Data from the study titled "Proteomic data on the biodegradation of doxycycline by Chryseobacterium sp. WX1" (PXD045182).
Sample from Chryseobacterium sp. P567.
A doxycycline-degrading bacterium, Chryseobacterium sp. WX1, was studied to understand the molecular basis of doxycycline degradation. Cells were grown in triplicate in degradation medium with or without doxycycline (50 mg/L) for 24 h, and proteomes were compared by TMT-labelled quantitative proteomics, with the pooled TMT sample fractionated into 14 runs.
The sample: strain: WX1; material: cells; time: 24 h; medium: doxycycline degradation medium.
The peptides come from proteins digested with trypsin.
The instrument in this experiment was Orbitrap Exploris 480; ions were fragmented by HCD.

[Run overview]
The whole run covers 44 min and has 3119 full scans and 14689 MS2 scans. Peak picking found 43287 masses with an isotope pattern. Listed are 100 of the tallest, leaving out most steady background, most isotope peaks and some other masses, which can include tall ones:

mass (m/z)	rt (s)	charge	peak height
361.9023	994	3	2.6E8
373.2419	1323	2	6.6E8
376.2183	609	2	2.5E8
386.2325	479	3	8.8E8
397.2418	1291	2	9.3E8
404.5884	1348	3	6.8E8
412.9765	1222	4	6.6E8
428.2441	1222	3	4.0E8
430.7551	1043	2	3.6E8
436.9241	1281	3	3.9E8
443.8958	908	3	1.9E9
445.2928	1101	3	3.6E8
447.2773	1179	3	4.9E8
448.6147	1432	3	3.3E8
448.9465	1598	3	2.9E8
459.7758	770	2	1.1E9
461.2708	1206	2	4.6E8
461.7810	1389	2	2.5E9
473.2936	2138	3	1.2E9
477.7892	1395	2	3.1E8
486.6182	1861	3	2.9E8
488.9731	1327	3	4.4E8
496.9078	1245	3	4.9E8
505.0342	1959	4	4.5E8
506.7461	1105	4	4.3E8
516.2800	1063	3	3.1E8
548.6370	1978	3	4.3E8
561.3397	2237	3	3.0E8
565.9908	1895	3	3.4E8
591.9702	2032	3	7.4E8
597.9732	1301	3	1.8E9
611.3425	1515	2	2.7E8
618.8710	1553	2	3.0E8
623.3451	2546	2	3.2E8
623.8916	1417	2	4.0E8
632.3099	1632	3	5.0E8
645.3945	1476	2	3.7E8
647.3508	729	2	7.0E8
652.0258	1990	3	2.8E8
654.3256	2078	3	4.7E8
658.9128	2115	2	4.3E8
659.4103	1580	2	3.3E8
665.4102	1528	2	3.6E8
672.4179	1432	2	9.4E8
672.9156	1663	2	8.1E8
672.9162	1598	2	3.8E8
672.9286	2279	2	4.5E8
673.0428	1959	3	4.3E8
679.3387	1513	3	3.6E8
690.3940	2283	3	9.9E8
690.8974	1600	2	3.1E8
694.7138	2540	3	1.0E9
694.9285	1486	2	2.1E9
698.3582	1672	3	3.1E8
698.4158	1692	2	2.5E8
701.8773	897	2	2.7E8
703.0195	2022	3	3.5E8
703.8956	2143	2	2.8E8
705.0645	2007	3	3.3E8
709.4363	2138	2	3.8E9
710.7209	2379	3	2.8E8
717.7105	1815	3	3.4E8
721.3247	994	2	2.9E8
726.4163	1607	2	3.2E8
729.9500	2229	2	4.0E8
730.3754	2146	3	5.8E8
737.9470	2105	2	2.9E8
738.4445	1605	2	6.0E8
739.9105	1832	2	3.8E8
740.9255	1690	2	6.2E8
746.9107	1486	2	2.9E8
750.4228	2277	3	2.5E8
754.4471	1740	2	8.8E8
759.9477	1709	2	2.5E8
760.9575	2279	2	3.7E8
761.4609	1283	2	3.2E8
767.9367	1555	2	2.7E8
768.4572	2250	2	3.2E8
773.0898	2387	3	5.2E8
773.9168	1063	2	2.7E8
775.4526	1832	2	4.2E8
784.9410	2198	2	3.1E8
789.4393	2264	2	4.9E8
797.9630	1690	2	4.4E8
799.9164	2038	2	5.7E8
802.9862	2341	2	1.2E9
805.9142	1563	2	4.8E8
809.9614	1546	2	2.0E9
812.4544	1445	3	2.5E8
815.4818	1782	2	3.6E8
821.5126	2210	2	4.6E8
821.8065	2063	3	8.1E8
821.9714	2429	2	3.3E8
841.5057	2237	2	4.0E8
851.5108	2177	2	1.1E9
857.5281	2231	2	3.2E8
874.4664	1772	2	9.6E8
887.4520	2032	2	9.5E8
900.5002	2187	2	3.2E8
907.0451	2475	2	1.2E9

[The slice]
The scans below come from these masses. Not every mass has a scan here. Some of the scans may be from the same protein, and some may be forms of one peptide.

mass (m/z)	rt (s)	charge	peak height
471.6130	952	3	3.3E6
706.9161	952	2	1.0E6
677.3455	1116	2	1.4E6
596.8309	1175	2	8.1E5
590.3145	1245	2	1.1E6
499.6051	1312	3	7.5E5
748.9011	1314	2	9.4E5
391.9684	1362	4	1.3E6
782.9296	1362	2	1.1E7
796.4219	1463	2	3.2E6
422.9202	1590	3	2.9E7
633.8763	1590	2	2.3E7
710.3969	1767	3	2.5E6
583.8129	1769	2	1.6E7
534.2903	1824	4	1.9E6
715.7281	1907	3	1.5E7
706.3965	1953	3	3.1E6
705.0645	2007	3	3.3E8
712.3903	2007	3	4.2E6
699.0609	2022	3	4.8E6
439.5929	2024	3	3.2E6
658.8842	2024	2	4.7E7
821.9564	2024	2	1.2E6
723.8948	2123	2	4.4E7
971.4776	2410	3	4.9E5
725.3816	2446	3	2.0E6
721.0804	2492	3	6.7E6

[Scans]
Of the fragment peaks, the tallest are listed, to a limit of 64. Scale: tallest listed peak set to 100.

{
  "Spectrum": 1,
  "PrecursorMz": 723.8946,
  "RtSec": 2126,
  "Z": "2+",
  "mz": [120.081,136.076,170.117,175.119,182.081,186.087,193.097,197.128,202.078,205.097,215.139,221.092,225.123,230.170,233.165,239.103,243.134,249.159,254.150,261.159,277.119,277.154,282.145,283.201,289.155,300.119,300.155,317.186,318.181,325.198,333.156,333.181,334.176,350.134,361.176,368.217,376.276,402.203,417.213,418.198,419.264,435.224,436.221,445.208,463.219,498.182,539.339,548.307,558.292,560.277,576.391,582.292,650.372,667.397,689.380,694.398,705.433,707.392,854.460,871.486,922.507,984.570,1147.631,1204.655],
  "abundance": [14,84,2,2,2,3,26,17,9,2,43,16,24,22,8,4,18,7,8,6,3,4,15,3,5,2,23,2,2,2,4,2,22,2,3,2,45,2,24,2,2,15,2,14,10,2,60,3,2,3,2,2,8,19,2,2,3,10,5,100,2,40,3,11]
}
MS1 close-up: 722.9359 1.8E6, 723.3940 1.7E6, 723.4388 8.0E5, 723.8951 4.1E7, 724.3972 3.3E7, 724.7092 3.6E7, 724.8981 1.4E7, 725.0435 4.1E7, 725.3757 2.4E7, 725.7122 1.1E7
Match: EIGYLFGQYK(+229.16) (99%)
Assignments: Imm-F at 120.081; Imm-Y at 136.076; int GQ at 186.087; int GY-28 at 193.097; int FG at 205.097; a2 at 215.139; int GY at 221.092; b2-18 at 225.123; cleaved tag at 230.170; int LF-28 at 233.165; b2 at 243.134; int YL-28 at 249.159; int LF at 261.159; int YL at 277.154; b3-18 at 282.145; b3 at 300.155; int LFG at 318.181; int FGQ at 333.156; int IGY at 334.176; y1 at 376.276; a4 at 435.224; b4-18 at 445.208; b4 at 463.219; y2 at 539.339; b5-18 at 558.292; y3-17 at 650.372; y3 at 667.397; y4-17 at 707.392; y5-17 at 854.460; y5 at 871.486; y6 at 984.570; y7 at 1147.631; y8 at 1204.655

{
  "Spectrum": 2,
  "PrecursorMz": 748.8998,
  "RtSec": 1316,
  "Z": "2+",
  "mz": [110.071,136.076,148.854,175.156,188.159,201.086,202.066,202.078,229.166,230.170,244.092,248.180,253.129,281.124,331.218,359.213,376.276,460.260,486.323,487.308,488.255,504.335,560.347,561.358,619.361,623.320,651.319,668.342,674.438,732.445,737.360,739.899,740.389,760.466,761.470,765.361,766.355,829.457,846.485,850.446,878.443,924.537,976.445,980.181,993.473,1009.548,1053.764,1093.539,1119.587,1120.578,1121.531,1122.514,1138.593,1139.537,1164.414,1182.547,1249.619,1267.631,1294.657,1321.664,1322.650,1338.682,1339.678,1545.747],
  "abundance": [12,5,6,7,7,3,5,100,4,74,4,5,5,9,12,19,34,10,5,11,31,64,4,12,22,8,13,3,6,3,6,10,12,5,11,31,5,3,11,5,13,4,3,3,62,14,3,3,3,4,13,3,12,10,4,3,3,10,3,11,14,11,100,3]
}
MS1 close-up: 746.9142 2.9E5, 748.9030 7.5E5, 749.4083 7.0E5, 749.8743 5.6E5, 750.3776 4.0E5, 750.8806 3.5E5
Match: (+229.16)-EQ(+0.98)YNIDQK(+229.16) (99%)
Assignments: Imm-Y at 136.076; cleaved tag at 230.170; int DQ at 244.092; a1 at 331.218; b1 at 359.213; y1 at 376.276; a2 at 460.260; y2-18 at 486.323; y2-17 at 487.308; b2 at 488.255; y2 at 504.335; y3 at 619.361; a3 at 623.320; b3 at 651.319; y4 at 732.445; p-18^2+ at 739.899; p-17^2+ at 740.389; b4 at 765.361; y5-17 at 829.457; y5 at 846.485; a5 at 850.446; b5 at 878.443; b6-17 at 976.445; b6 at 993.473; y6 at 1009.548; a7 at 1093.539; y7-18 at 1120.578; b7 at 1121.531; y7 at 1138.593

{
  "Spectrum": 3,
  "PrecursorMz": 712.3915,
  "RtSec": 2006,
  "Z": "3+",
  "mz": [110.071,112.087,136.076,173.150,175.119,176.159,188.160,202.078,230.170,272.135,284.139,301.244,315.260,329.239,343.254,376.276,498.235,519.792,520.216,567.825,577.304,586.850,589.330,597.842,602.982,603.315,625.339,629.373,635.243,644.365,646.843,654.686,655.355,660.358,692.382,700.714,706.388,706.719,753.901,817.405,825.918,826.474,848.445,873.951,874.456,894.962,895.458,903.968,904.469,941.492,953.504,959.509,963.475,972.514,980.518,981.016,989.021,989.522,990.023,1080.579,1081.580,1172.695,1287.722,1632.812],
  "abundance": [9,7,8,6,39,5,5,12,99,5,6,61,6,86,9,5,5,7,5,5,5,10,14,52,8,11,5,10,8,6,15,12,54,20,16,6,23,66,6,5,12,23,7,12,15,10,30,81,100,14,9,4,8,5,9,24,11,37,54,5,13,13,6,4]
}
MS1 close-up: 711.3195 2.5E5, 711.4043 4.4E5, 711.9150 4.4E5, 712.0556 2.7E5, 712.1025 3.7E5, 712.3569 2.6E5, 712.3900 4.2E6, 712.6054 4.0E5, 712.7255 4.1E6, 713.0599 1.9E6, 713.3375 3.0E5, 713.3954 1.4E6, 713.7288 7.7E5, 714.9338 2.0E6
Match: (+229.16)-VPWVDDK(+229.16)GEIQVNR, carrying a sodium ion in place of a proton (+21.982 Da) at an undetermined site (40%)
Assignments: Imm-R-17 at 112.087; y1 at 175.119; cleaved tag at 230.170; y2-17 at 272.135; a1 at 301.244; b1 at 329.239; int PWVD(+21.98) at 520.216; y8^2+ at 586.850; y13^3+ at 602.982; y13^3+ 13C at 603.315; y5 at 629.373; int PWVD(+21.98)D at 635.243; y9^2+ at 644.365; p-18^3+ at 706.388; p-17^3+ at 706.719; b9^2+ at 753.901; b5 at 848.445; y13-18^2+ at 894.962; y13-17^2+ at 895.458; y13^2+ at 903.968; y13^2+ 13C at 904.469; b6 at 963.475; b13-17^2+ at 972.514; y8 at 1172.695; y9 at 1287.722

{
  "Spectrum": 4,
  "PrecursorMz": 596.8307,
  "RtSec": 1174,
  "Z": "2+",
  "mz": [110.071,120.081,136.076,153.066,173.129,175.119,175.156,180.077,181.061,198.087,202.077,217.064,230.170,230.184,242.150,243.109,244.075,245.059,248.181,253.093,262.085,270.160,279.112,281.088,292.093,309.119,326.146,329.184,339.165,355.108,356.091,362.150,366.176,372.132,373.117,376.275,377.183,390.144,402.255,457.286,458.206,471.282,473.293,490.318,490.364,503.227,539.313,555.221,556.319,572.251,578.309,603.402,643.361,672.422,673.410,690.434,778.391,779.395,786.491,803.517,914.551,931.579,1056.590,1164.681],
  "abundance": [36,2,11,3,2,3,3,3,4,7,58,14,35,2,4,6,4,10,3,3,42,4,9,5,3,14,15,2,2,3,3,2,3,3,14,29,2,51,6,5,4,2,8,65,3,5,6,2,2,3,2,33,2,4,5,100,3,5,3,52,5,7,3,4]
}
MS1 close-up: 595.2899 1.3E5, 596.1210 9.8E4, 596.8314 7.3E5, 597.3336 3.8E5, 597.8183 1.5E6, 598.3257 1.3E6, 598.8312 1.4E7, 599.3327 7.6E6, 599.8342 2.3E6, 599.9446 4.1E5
Match: M(+15.99)NQLSINK(+229.16) (99%)
Assignments: b2-64 at 198.087; cleaved tag at 230.170; int QL at 242.150; int NQ at 243.109; b2-18 at 244.075; b2-17 at 245.059; b2 at 262.085; b3-64 at 326.146; int QLS at 329.184; a3 at 362.150; b3-18 at 372.132; b3-17 at 373.117; y1 at 376.275; b3 at 390.144; y6-18^2+ at 457.286; y2-17 at 473.293; y2 at 490.318; b4 at 503.227; b5-18 at 572.251; y3 at 603.402; y4-18 at 672.422; y4-17 at 673.410; y4 at 690.434; y5-17 at 786.491; y5 at 803.517; y6-17 at 914.551; y6 at 931.579

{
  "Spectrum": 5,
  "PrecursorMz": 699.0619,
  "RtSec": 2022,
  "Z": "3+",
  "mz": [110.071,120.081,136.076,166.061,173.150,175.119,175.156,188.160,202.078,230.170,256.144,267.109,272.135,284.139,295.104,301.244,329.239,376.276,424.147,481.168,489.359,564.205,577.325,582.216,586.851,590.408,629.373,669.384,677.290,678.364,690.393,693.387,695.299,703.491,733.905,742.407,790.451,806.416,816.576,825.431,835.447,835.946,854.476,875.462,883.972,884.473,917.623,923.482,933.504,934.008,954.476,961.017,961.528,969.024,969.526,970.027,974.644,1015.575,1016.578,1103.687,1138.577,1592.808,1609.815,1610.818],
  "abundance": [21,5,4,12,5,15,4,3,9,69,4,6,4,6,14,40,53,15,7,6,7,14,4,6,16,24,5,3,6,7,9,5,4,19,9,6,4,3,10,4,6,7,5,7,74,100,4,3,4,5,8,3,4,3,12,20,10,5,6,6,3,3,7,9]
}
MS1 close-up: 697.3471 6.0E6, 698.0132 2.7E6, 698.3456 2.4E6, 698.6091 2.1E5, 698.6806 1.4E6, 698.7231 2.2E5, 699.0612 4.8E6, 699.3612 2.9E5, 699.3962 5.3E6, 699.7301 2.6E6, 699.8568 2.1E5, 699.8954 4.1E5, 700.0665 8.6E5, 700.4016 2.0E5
Match: (+229.16)-VPWVD(-18.01)DK(+229.16)GEIQVNR (45%); alternatively (+229.16)-VPWVDD(-18.01)K(+229.16)GEIQVNR (45%)
The fragments leave the site open.
Assignments, taking the likeliest candidate: y1 at 175.119; cleaved tag at 230.170; y2-17 at 272.135; a1 at 301.244; b1 at 329.239; y8^2+ at 586.851; y5 at 629.373; b8^2+ at 669.384; p-17^3+ at 693.387; b9^2+ at 733.905; y11^2+ at 742.407; b10^2+ at 790.451; y12^2+ at 835.447; y12^2+ 13C at 835.946; b11^2+ at 854.476; y13-17^2+ at 875.462; y13^2+ at 883.972; y13^2+ 13C at 884.473; b6 at 923.482

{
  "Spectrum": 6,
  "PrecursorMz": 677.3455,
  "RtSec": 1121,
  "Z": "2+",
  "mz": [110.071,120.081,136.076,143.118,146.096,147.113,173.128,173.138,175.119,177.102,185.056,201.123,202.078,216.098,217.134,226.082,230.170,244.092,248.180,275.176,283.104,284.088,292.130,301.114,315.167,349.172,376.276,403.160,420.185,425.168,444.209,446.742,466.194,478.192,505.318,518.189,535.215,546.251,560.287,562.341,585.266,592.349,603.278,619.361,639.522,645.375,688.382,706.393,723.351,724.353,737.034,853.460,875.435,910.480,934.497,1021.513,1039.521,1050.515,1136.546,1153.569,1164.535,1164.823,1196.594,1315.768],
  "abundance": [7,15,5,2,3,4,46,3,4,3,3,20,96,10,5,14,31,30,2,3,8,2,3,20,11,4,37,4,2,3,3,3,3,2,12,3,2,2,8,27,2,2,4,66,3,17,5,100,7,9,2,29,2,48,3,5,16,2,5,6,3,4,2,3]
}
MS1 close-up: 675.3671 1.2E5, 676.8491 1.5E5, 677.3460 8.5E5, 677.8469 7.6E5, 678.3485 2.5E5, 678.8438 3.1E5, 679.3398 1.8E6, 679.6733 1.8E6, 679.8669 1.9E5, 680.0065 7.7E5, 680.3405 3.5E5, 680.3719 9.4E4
Match: SLNEGFSGGEK(+229.16) (99%)
Assignments: Imm-F at 120.081; a2 at 173.128; b2 at 201.123; int NE-28 at 216.098; int NE-18 at 226.082; cleaved tag at 230.170; int NE at 244.092; int NEG-18 at 283.104; int GFS at 292.130; int NEG at 301.114; b3 at 315.167; y1 at 376.276; b4 at 444.209; y7-18^2+ at 446.742; y2 at 505.318; y3 at 562.341; y4 at 619.361; y5-18 at 688.382; y5 at 706.393; y6 at 853.460; y7 at 910.480; y8-18 at 1021.513; y8 at 1039.521; y9-17 at 1136.546; y9 at 1153.569

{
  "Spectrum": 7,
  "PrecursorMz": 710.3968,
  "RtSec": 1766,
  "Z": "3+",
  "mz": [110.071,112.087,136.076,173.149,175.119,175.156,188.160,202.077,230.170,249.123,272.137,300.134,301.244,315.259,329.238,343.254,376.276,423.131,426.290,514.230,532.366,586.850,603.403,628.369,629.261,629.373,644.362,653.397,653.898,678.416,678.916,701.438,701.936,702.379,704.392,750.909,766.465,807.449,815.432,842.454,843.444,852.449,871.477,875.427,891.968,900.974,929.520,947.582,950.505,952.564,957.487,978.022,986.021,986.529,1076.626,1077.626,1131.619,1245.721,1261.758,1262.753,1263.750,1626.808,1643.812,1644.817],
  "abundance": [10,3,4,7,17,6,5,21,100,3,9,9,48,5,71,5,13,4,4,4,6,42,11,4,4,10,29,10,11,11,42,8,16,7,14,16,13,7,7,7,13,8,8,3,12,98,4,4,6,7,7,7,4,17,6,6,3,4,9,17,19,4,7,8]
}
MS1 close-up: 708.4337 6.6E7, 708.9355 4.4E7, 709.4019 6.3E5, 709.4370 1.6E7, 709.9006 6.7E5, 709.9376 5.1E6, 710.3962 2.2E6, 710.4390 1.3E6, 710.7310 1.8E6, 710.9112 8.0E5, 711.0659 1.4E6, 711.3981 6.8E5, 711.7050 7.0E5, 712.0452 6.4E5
Match: (+229.16)-VPW(+15.99)VDDK(+229.16)GEIQVNR (90%)
Assignments: Imm-R-17 at 112.087; y1 at 175.119; cleaved tag at 230.170; y2-17 at 272.137; int PW(+15.99) at 300.134; a1 at 301.244; b1 at 329.238; b2 at 426.290; int PW(+15.99)VD at 514.230; y8^2+ at 586.850; b3 at 628.369; y5 at 629.373; y9^2+ at 644.362; p-18^3+ at 704.392; b9^2+ at 750.909; b10^2+ at 807.449; y7 at 815.432; b5 at 842.454; y12-18^2+ at 843.444; y12^2+ at 852.449; b11^2+ at 871.477; y13-18^2+ at 891.968; y13^2+ at 900.974; b6 at 957.487

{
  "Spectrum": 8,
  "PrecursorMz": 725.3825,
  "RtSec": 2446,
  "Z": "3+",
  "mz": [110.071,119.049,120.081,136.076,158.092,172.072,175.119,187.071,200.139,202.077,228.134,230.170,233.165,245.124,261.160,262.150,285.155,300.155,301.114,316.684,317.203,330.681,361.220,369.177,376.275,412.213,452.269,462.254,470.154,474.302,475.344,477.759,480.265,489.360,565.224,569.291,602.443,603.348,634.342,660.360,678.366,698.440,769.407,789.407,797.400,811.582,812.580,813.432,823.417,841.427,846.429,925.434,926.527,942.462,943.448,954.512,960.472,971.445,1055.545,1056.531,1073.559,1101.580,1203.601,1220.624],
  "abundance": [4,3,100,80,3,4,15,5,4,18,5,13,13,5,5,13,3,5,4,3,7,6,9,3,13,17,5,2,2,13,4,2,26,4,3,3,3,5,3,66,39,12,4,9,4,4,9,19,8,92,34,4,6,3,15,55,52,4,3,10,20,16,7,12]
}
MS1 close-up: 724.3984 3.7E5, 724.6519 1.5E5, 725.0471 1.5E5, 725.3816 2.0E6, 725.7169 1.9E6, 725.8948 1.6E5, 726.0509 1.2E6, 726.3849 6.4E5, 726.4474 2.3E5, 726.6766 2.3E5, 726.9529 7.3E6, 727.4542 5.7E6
Match: (+229.16)-SYPTYLFLNGEGELVSR (99%)
Assignments: Imm-F at 120.081; Imm-Y at 136.076; y1-17 at 158.092; int NG at 172.072; y1 at 175.119; int GE at 187.071; int LN-28 at 200.139; int LN at 228.134; cleaved tag at 230.170; int LF-28 at 233.165; y2-17 at 245.124; int LF at 261.160; y2 at 262.150; int LNG at 285.155; int GEL at 300.155; int NGE at 301.114; b1 at 317.203; y3 at 361.220; a2 at 452.269; b2-18 at 462.254; y4 at 474.302; b2 at 480.265; y5 at 603.348; y6 at 660.360; b4 at 678.366; y7 at 789.407; a5 at 813.432; b5-18 at 823.417; b5 at 841.427; y8 at 846.429; y9-18 at 942.462; y9-17 at 943.448; b6 at 954.512; y9 at 960.472; y10-18 at 1055.545; y10-17 at 1056.531; y10 at 1073.559; b7 at 1101.580; y11-17 at 1203.601; y11 at 1220.624

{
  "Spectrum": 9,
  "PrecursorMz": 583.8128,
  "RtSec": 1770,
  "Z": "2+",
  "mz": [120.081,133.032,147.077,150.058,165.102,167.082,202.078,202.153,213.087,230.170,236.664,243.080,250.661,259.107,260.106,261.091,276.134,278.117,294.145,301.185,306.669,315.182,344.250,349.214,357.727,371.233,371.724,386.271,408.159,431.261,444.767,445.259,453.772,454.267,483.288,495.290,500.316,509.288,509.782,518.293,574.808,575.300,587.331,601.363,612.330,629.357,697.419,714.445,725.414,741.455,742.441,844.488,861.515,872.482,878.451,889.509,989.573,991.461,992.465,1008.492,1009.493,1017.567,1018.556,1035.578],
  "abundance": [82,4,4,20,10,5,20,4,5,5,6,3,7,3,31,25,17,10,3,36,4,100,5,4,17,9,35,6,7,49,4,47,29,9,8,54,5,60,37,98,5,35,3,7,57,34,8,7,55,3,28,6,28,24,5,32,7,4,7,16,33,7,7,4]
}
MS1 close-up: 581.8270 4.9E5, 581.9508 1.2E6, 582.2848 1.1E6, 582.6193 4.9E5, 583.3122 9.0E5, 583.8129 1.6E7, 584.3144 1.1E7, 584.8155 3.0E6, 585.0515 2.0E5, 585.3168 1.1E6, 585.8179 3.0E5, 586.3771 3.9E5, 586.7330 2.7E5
Match: (+229.16)-RNEIFQM (99%)
Assignments: Imm-F at 120.081; y1 at 150.058; cleaved tag at 230.170; y2-18 at 260.106; y2-17 at 261.091; int FQ at 276.134; y2 at 278.117; b4^2+ at 371.724; b1 at 386.271; y3-17 at 408.159; b5^2+ at 445.259; b2-17 at 483.288; b2 at 500.316; b6^2+ at 509.288; p-18^2+ at 574.808; p-17^2+ at 575.300; a3 at 601.363; b3-17 at 612.330; b3 at 629.357; a4 at 714.445; b4-17 at 725.414; b4 at 742.441; a5 at 861.515; b5-17 at 872.482; b5 at 889.509; a6 at 989.573; b6 at 1017.567

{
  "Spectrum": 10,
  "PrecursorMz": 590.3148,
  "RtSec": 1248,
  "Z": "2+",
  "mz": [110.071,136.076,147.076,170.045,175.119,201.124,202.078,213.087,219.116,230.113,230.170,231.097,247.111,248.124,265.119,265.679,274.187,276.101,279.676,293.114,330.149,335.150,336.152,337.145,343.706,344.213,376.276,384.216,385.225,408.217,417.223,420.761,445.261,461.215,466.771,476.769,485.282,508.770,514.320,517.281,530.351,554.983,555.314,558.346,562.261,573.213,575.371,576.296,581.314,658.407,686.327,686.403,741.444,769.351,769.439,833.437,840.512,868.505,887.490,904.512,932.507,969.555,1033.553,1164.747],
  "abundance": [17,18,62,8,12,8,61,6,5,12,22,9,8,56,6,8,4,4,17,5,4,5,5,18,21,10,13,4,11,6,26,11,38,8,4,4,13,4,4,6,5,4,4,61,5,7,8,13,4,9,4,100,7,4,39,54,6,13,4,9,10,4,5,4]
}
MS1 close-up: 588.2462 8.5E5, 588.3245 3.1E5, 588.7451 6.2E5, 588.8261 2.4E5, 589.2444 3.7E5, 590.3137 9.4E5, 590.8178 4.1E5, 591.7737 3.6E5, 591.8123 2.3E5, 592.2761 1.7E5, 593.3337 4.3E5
Match: (+229.16)-NTLQM(+15.99)VTQ (95%)
Assignments: y1 at 147.076; int VT at 201.124; int M(+15.99)V-28 at 219.116; y2-18 at 230.113; cleaved tag at 230.170; y2-17 at 231.097; int M(+15.99)V at 247.111; y2 at 248.124; int QM(+15.99) at 276.101; b1 at 344.213; b2 at 445.261; a3 at 530.351; b3 at 558.346; p-18^2+ at 581.314; a4 at 658.407; b4 at 686.403; b5-64 at 769.439; b5 at 833.437; b6-64 at 868.505; a6 at 904.512; b6 at 932.507; b7-64 at 969.555; b7 at 1033.553

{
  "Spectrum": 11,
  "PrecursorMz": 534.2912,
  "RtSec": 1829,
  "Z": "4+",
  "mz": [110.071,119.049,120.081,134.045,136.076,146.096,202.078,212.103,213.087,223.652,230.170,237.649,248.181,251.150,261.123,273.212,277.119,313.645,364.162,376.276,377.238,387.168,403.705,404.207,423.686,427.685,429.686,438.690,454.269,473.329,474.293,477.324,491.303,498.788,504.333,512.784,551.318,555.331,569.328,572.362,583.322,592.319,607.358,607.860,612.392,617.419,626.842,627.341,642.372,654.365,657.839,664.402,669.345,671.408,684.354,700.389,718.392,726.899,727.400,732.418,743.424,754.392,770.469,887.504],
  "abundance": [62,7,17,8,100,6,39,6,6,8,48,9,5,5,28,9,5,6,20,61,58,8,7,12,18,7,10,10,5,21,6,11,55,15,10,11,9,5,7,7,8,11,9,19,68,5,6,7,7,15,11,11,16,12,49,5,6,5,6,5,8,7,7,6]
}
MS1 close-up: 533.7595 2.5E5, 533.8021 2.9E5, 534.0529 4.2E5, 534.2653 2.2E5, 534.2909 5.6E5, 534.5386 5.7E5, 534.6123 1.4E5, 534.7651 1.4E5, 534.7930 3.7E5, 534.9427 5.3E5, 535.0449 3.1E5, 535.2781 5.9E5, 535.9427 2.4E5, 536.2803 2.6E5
Match: SDVLK(+229.16)DHIDDIYDK(+229.16) (99%)
Assignments: Imm-H at 110.071; Imm-Y at 136.076; cleaved tag at 230.170; y1 at 376.276; y2 at 491.303; b7^2+ at 512.784; b8^2+ at 569.328; b9^2+ at 626.842; b9^2+ 13C at 627.341; y3 at 654.365; b10^2+ at 684.354; b6 at 887.504

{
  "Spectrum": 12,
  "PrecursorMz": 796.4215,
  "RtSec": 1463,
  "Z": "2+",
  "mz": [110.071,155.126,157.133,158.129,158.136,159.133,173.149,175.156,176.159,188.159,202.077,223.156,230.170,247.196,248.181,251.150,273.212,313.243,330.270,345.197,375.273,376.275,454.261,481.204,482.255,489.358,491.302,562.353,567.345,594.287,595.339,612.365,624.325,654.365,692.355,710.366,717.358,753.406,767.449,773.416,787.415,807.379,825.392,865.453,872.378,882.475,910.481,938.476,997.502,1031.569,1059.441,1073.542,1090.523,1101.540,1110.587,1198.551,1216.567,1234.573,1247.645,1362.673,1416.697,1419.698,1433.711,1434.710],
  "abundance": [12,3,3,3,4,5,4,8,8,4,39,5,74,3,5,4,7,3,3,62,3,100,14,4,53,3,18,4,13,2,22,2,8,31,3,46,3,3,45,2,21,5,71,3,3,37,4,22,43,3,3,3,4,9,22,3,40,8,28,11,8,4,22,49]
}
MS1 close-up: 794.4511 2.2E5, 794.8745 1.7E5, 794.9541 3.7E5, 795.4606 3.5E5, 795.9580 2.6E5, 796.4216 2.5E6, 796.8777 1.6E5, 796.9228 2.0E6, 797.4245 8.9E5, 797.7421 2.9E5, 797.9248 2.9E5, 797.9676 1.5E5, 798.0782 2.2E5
Against scan 11, the neutral mass is about 542.31 Da lighter. Shared peaks include that scan's y1, y2 and y3. Moved by the same mass: scan 11's b6 to 345.197 (b1 here).
Match: (+229.16)-DHIDDIYDK(+229.16) (99%)
Assignments: Imm-H at 110.071; int HI-28 at 223.156; cleaved tag at 230.170; int HI at 251.150; b1 at 345.197; y1 at 376.275; a2 at 454.261; int HIDD at 481.204; b2 at 482.255; y2 at 491.302; a3 at 567.345; b3 at 595.339; y8^2+ at 624.325; y3 at 654.365; b4-18 at 692.355; b4 at 710.366; y4 at 767.449; p-18^2+ at 787.415; b5-18 at 807.379; b5 at 825.392; y5-17 at 865.453; y5 at 882.475; a6 at 910.481; b6 at 938.476; y6 at 997.502; a7 at 1073.542; b7 at 1101.540; y7 at 1110.587; b8-18 at 1198.551; b8 at 1216.567; y8 at 1247.645

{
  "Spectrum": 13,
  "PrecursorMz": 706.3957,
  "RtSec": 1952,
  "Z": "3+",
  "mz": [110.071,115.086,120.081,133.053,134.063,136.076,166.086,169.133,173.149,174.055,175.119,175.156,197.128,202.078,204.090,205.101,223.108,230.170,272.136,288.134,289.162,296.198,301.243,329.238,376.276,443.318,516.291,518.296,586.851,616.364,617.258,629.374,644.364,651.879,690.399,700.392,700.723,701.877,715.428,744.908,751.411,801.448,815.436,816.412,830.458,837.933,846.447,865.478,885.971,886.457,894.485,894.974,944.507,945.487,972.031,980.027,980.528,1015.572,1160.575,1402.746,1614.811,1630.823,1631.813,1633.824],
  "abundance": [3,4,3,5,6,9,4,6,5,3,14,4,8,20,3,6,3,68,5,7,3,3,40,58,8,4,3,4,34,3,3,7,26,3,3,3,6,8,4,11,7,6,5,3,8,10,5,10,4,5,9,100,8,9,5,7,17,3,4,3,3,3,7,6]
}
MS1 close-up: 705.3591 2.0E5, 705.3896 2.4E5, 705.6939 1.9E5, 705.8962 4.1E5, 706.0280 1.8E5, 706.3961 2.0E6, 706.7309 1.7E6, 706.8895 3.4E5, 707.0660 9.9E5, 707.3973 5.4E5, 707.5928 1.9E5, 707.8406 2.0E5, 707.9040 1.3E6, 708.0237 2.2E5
Relative to scan 7, the neutral mass is about 12.00 Da lighter. The peaks in common include that scan's b1, y1, y5, y7, y8^2+ and y9^2+. Moved by the same mass, divided by the ion's charge: that scan's b3 to 616.364, b5 to 830.458, b6 to 945.487, b9^2+ to 744.908, b10^2+ to 801.448.
Match: (+229.16)-VPW(+3.99)VDDK(+229.16)GEIQVNR (90%)
Assignments: y1 at 175.119; cleaved tag at 230.170; y2-17 at 272.136; int PW(+3.99) at 288.134; y2 at 289.162; a1 at 301.243; b1 at 329.238; y4 at 516.291; y8^2+ at 586.851; b3 at 616.364; int PW(+3.99)VDD at 617.258; y5 at 629.374; y9^2+ at 644.364; b7^2+ at 651.879; p-18^3+ at 700.392; p-17^3+ at 700.723; y10^2+ at 701.877; b4 at 715.428; b9^2+ at 744.908; y11^2+ at 751.411; b10^2+ at 801.448; y7 at 815.436; b5 at 830.458; y12-17^2+ at 837.933; y12^2+ at 846.447; b11^2+ at 865.478; y13-18^2+ at 885.971; y13-17^2+ at 886.457; y13^2+ at 894.974; b6 at 945.487; b13^2+ at 972.031; y10 at 1402.746

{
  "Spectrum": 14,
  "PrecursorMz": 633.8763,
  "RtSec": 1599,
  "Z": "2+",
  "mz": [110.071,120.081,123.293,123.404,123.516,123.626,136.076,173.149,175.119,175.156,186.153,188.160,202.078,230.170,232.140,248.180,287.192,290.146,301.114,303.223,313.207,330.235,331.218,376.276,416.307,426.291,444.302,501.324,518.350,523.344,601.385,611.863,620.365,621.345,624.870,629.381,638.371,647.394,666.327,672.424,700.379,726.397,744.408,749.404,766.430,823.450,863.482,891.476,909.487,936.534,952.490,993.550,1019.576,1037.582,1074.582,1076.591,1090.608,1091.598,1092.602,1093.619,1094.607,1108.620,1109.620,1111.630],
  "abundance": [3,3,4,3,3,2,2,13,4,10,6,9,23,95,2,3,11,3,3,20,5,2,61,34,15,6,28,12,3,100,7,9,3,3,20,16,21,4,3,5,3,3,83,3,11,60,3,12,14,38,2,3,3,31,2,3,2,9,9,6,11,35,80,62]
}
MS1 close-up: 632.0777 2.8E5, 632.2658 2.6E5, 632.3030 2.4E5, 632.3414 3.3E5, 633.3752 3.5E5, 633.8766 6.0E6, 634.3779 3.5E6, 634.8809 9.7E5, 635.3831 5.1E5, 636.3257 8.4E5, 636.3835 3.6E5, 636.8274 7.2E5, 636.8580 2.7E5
Match: (+229.16)-TIGQDFK(+229.16) (99%)
Assignments: Imm-F at 120.081; cleaved tag at 230.170; int GQD at 301.114; a1 at 303.223; b1 at 331.218; y1 at 376.276; a2 at 416.307; b2-18 at 426.291; b2 at 444.302; b3 at 501.324; y2 at 523.344; a4 at 601.385; y3-18 at 620.365; y3-17 at 621.345; p-18^2+ at 624.870; b4 at 629.381; y3 at 638.371; b5-18 at 726.397; b5 at 744.408; y4-17 at 749.404; y4 at 766.430; y5 at 823.450; a6 at 863.482; b6 at 891.476; y6 at 936.534

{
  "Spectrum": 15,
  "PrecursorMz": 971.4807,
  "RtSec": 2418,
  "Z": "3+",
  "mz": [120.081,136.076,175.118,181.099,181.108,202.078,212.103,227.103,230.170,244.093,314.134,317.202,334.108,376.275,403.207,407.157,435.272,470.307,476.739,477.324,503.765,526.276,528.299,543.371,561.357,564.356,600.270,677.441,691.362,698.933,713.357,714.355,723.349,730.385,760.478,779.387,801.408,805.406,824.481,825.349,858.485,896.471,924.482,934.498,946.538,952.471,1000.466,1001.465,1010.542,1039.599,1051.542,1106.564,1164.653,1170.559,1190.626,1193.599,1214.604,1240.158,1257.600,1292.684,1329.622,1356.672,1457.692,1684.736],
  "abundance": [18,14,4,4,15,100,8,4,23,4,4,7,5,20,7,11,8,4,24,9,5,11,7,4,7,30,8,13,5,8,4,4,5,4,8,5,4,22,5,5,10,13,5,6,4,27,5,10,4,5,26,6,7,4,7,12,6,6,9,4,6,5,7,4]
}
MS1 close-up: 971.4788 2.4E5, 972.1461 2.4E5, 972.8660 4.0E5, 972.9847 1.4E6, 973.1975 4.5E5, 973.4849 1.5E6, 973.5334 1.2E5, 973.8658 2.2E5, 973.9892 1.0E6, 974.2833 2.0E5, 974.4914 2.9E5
Match: (+229.16)-SPNYNFVYDQVVSC(+57.02)GEM(+15.99)ISTK(+229.16) (99%)
Assignments: Imm-F at 120.081; Imm-Y at 136.076; cleaved tag at 230.170; b1 at 317.202; int GEM(+15.99) at 334.108; y1 at 376.275; int YDQ at 407.157; y2 at 477.324; b3 at 528.299; y3 at 564.356; y4 at 677.441; b4 at 691.362; y5-64 at 760.478; b5 at 805.406; y5 at 824.481; a6 at 924.482; y7-64 at 946.538; b6 at 952.471; y7 at 1010.542; b7 at 1051.542; y9-64 at 1193.599; b8 at 1214.604; y9 at 1257.600; b9 at 1329.622; y10 at 1356.672; b10 at 1457.692

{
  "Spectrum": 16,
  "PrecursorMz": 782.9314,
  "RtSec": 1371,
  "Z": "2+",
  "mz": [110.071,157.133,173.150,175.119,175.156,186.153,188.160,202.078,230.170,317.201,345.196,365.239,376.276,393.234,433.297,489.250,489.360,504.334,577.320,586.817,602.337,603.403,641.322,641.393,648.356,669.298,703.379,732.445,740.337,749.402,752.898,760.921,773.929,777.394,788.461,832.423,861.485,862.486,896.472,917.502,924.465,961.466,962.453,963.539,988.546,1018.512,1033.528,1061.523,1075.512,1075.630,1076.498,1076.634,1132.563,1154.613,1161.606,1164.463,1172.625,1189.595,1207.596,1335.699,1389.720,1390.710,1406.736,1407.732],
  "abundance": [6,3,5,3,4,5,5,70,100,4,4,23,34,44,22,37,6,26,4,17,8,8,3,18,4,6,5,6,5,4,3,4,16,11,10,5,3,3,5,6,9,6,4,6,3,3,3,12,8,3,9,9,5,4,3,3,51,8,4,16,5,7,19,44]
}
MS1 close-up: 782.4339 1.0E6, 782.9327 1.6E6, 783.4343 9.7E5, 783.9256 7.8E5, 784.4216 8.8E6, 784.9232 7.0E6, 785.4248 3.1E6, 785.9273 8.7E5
Match: (+229.16)-YPSAEFHAGK(+229.16) (99%)
Assignments: Imm-H at 110.071; cleaved tag at 230.170; a1 at 365.239; y1 at 376.276; b1 at 393.234; y2 at 433.297; y3 at 504.334; b3 at 577.320; y9^2+ at 586.817; y4 at 641.393; b4 at 648.356; int PSAEFH at 669.298; a5 at 749.402; p-18^2+ at 773.929; b5 at 777.394; y5 at 788.461; a6 at 896.472; y6 at 917.502; b6 at 924.465; y7 at 988.546; a7 at 1033.528; b7 at 1061.523; b8 at 1132.563; y9-18 at 1154.613; y9 at 1172.625

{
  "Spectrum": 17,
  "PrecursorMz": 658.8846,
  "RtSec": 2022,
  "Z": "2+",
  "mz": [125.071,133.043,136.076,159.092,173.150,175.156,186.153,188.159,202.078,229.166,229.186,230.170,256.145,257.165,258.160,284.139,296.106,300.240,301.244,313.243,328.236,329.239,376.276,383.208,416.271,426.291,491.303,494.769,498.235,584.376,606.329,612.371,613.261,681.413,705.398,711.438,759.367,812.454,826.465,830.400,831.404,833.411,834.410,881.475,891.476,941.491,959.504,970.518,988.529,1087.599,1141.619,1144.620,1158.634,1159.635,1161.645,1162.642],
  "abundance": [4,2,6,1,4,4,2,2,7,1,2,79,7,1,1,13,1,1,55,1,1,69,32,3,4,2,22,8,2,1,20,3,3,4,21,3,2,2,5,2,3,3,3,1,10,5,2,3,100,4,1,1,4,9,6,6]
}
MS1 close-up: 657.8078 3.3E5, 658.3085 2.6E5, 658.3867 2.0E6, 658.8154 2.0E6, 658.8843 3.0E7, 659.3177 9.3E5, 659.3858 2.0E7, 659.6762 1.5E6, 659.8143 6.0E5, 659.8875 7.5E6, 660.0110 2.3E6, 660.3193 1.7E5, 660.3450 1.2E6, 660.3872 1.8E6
Against scan 7, this peptide measures about 812.41 Da lighter. Shared peaks include that scan's b1 and b2. Shifted by that mass, divided by the ion's charge: that scan's y13^2+ to 494.769 (y6^2+ here).
Match: (+229.16)-VPWVDDK(+229.16) (99%)
Assignments: Imm-W at 159.092; cleaved tag at 230.170; int PW-28 at 256.145; int PW at 284.139; a1 at 301.244; b1 at 329.239; y1 at 376.276; int PWV at 383.208; b2 at 426.291; y2 at 491.303; y6^2+ at 494.769; int PWVD at 498.235; a3 at 584.376; y3 at 606.329; b3 at 612.371; int PWVDD at 613.261; y4 at 705.398; b4 at 711.438; b5 at 826.465; y5 at 891.476; b6 at 941.491; y6-18 at 970.518; y6 at 988.529

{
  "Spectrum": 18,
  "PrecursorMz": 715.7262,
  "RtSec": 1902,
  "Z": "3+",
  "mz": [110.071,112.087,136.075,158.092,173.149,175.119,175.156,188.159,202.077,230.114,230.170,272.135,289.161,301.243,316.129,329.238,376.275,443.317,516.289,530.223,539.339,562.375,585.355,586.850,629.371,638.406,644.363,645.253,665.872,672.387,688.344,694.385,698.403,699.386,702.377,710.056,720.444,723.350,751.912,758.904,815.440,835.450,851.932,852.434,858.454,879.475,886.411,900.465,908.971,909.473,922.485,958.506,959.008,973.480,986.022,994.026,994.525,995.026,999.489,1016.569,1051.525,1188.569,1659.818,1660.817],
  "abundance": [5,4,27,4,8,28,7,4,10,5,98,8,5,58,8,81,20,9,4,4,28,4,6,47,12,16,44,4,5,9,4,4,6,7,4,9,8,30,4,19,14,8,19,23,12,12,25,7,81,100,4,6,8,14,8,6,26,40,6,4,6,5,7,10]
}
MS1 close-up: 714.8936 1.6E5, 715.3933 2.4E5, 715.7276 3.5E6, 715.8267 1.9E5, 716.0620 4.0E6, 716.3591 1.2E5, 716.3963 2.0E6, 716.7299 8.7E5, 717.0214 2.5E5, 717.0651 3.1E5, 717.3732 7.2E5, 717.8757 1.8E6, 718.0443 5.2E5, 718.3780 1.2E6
Relative to scan 7, the neutral mass is about 15.99 Da heavier. Recurring here: that scan's b1, y1, y5, y7 and y8^2+. Moved by the same mass, divided by the ion's charge: scan 7's b3 to 644.363, b5 to 858.454, b6 to 973.480, b9^2+ to 758.904, b11^2+ to 879.475.
Match: (+229.16)-VPW(+31.99)VDDK(+229.16)GEIQVNR (85%)
Assignments: Imm-R-17 at 112.087; y1-17 at 158.092; y1 at 175.119; cleaved tag at 230.170; y2-17 at 272.135; y2 at 289.161; a1 at 301.243; int PW(+31.99) at 316.129; b1 at 329.238; y4 at 516.289; int PW(+31.99)VD at 530.223; y8^2+ at 586.850; y5 at 629.371; b3 at 644.363; int PW(+31.99)VDD at 645.253; b7^2+ at 665.872; b8^2+ at 694.385; p-17^3+ at 710.056; b9^2+ at 758.904; y7 at 815.440; y12-17^2+ at 851.932; y12-17^2+ 13C at 852.434; b5 at 858.454; b11^2+ at 879.475; y13-17^2+ at 900.465; y13^2+ at 908.971; y13^2+ 13C at 909.473; b6 at 973.480; b13^2+ at 986.022

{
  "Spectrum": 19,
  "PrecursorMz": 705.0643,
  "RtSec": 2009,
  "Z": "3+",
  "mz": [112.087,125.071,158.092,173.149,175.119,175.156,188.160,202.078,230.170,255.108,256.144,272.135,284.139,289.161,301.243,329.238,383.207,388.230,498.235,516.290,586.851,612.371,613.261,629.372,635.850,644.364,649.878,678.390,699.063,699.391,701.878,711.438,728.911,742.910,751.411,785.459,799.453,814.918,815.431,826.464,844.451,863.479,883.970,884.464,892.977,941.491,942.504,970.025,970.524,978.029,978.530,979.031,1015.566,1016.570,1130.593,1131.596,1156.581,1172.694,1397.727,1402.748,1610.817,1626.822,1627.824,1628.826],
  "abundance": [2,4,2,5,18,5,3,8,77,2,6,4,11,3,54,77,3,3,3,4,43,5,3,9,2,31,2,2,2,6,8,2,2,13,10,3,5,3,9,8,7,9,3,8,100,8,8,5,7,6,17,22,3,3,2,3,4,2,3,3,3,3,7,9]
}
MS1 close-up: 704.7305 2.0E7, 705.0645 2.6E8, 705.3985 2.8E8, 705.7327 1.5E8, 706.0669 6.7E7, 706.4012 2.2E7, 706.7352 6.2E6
Compared with scan 13, the neutral mass is about 3.99 Da lighter. Shared peaks include that scan's y4, y5, y7, y8^2+, y9^2+, y10, y10^2+ and y11^2+. Shifted by that mass, divided by the ion's charge: scan 13's b3 to 612.371, b4 to 711.438, b5 to 826.464, b6 to 941.491, b7^2+ to 649.878.
Match: (+229.16)-VPWVDDK(+229.16)GEIQVNR (99%)
Assignments: Imm-R-17 at 112.087; y1-17 at 158.092; y1 at 175.119; cleaved tag at 230.170; int PW-28 at 256.144; y2-17 at 272.135; int PW at 284.139; y2 at 289.161; a1 at 301.243; b1 at 329.238; int PWV at 383.207; y3 at 388.230; int PWVD at 498.235; y4 at 516.290; y8^2+ at 586.851; b3 at 612.371; int PWVDD at 613.261; y5 at 629.372; y9-17^2+ at 635.850; y9^2+ at 644.364; b7^2+ at 649.878; b8^2+ at 678.390; p-18^3+ at 699.063; p-17^3+ at 699.391; y10^2+ at 701.878; b4 at 711.438; b9^2+ at 742.910; y11^2+ at 751.411; b10^2+ at 799.453; y7 at 815.431; b5 at 826.464; y12^2+ at 844.451; b11^2+ at 863.479; y13-18^2+ at 883.970; y13-17^2+ at 884.464; y13^2+ at 892.977; b6 at 941.491; int PWVDDK(+229.16) at 970.524; y8 at 1172.694; y10 at 1402.748

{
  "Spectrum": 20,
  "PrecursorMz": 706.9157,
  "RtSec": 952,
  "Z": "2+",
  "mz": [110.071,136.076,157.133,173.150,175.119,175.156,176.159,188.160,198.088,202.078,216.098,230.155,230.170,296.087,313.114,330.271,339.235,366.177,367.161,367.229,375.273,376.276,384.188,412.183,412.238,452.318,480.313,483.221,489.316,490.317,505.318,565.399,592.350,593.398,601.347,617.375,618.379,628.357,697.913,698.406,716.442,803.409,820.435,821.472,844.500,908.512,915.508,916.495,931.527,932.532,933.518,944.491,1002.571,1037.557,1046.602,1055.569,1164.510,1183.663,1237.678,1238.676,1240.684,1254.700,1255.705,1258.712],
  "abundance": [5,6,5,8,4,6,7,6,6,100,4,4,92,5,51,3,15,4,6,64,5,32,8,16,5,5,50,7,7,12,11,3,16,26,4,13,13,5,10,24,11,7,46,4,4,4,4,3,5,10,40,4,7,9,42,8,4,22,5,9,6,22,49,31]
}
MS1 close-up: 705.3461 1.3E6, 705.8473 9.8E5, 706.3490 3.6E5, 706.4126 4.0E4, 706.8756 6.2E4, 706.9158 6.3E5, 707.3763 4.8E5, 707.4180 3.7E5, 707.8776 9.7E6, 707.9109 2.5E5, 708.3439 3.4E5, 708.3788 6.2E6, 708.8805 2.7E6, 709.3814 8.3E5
Match: (+229.16)-HLINNSEK(+229.16) (99%)
Assignments: Imm-H at 110.071; cleaved tag at 230.170; a1 at 339.235; b1 at 367.229; y1 at 376.276; a2 at 452.318; b2 at 480.313; y2 at 505.318; a3 at 565.399; y3 at 592.350; b3 at 593.398; p-18^2+ at 697.913; p-17^2+ at 698.406; y5-17 at 803.409; y5 at 820.435; b6 at 908.512; y6-18 at 915.508; y6-17 at 916.495; y6 at 933.518; b7 at 1037.557; y7 at 1046.602

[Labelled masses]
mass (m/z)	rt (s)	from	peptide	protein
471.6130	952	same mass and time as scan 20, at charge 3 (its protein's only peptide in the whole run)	(+229.16)-HLINNSEK(+229.16)	proC (rests on one peptide)
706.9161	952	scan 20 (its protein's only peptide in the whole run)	(+229.16)-HLINNSEK(+229.16)	proC (rests on one peptide)
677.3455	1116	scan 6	SLNEGFSGGEK(+229.16)	sufC
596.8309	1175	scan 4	M(+15.99)NQLSINK(+229.16)	Type VI secretion system transmembrane protein TssO (A0A411DN62)
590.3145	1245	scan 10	(+229.16)-NTLQM(+15.99)VTQ	Aspartokinase (A0A1Z3W3C3)
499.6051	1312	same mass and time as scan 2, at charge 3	(+229.16)-EQ(+0.98)YNIDQK(+229.16)	Glutamate dehydrogenase (A0A411DRP5)
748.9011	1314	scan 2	(+229.16)-EQ(+0.98)YNIDQK(+229.16)	Glutamate dehydrogenase (A0A411DRP5)
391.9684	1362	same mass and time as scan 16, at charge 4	(+229.16)-YPSAEFHAGK(+229.16)	Glutamate dehydrogenase (A0A411DRP5)
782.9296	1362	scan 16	(+229.16)-YPSAEFHAGK(+229.16)	Glutamate dehydrogenase (A0A411DRP5)
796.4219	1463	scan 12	(+229.16)-DHIDDIYDK(+229.16)	Type VI secretion system transmembrane protein TssO (A0A411DN62)
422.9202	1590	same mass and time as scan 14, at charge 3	(+229.16)-TIGQDFK(+229.16)	Glutamate dehydrogenase (A0A411DRP5)
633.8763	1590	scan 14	(+229.16)-TIGQDFK(+229.16)	Glutamate dehydrogenase (A0A411DRP5)
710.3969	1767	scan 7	(+229.16)-VPW(+15.99)VDDK(+229.16)GEIQVNR	Glutamate dehydrogenase (A0A411DRP5)
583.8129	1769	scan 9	(+229.16)-RNEIFQM	sufC
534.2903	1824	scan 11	SDVLK(+229.16)DHIDDIYDK(+229.16)	Type VI secretion system transmembrane protein TssO (A0A411DN62)
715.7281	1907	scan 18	(+229.16)-VPW(+31.99)VDDK(+229.16)GEIQVNR	Glutamate dehydrogenase (A0A411DRP5)
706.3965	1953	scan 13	(+229.16)-VPW(+3.99)VDDK(+229.16)GEIQVNR	Glutamate dehydrogenase (A0A411DRP5)
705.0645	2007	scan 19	(+229.16)-VPWVDDK(+229.16)GEIQVNR	Glutamate dehydrogenase (A0A411DRP5)
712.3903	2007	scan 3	(+229.16)-VPWVDDK(+229.16)GEIQVNR, carrying a sodium ion in place of a proton (+21.982 Da) at an undetermined site (only a guess)	Glutamate dehydrogenase (A0A411DRP5), if the peptide is right
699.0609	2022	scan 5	(+229.16)-VPWVD(-18.01)DK(+229.16)GEIQVNR (site uncertain)	Glutamate dehydrogenase (A0A411DRP5)
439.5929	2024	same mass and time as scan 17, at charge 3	(+229.16)-VPWVDDK(+229.16)	Glutamate dehydrogenase (A0A411DRP5)
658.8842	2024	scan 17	(+229.16)-VPWVDDK(+229.16)	Glutamate dehydrogenase (A0A411DRP5)
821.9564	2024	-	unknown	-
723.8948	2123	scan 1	EIGYLFGQYK(+229.16)	Glutamate dehydrogenase (A0A411DRP5)
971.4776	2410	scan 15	(+229.16)-SPNYNFVYDQVVSC(+57.02)GEM(+15.99)ISTK(+229.16)	Aspartokinase (A0A1Z3W3C3)
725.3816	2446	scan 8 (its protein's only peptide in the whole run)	(+229.16)-SYPTYLFLNGEGELVSR	DUF255 domain-containing protein (A0A411DJ40) (rests on one peptide)
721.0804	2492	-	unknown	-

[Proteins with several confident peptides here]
- Scans 1, 2, 5, 7, 13, 14, 16, 17, 18 and 19: 6 peptides of Glutamate dehydrogenase (EU348_18330, A0A411DRP5, Chryseobacterium indologenes). These scans cover residues 2-9, 68-81, 178-187, 228-234 and 303-312 of its 452 residues. Scan 3 may belong here too.
- Scans 4, 11 and 12: 3 peptides of Type VI secretion system transmembrane protein TssO (EU348_11665, A0A411DN62, Chryseobacterium indologenes). These scans cover residues 64-85 of its 178 residues.
- Scans 6 and 9: 2 peptides of Fe-S cluster assembly ATPase SufC (sufC, A0A411DRM2, Chryseobacterium indologenes). These scans cover residues 142-152 and 154-160 of its 247 residues.
- Scans 10 and 15: 2 peptides of Aspartokinase (EG352_09355, A0A1Z3W3C3, Chryseobacterium indologenes). These scans cover residues 104-124 and 405-412 of its 412 residues.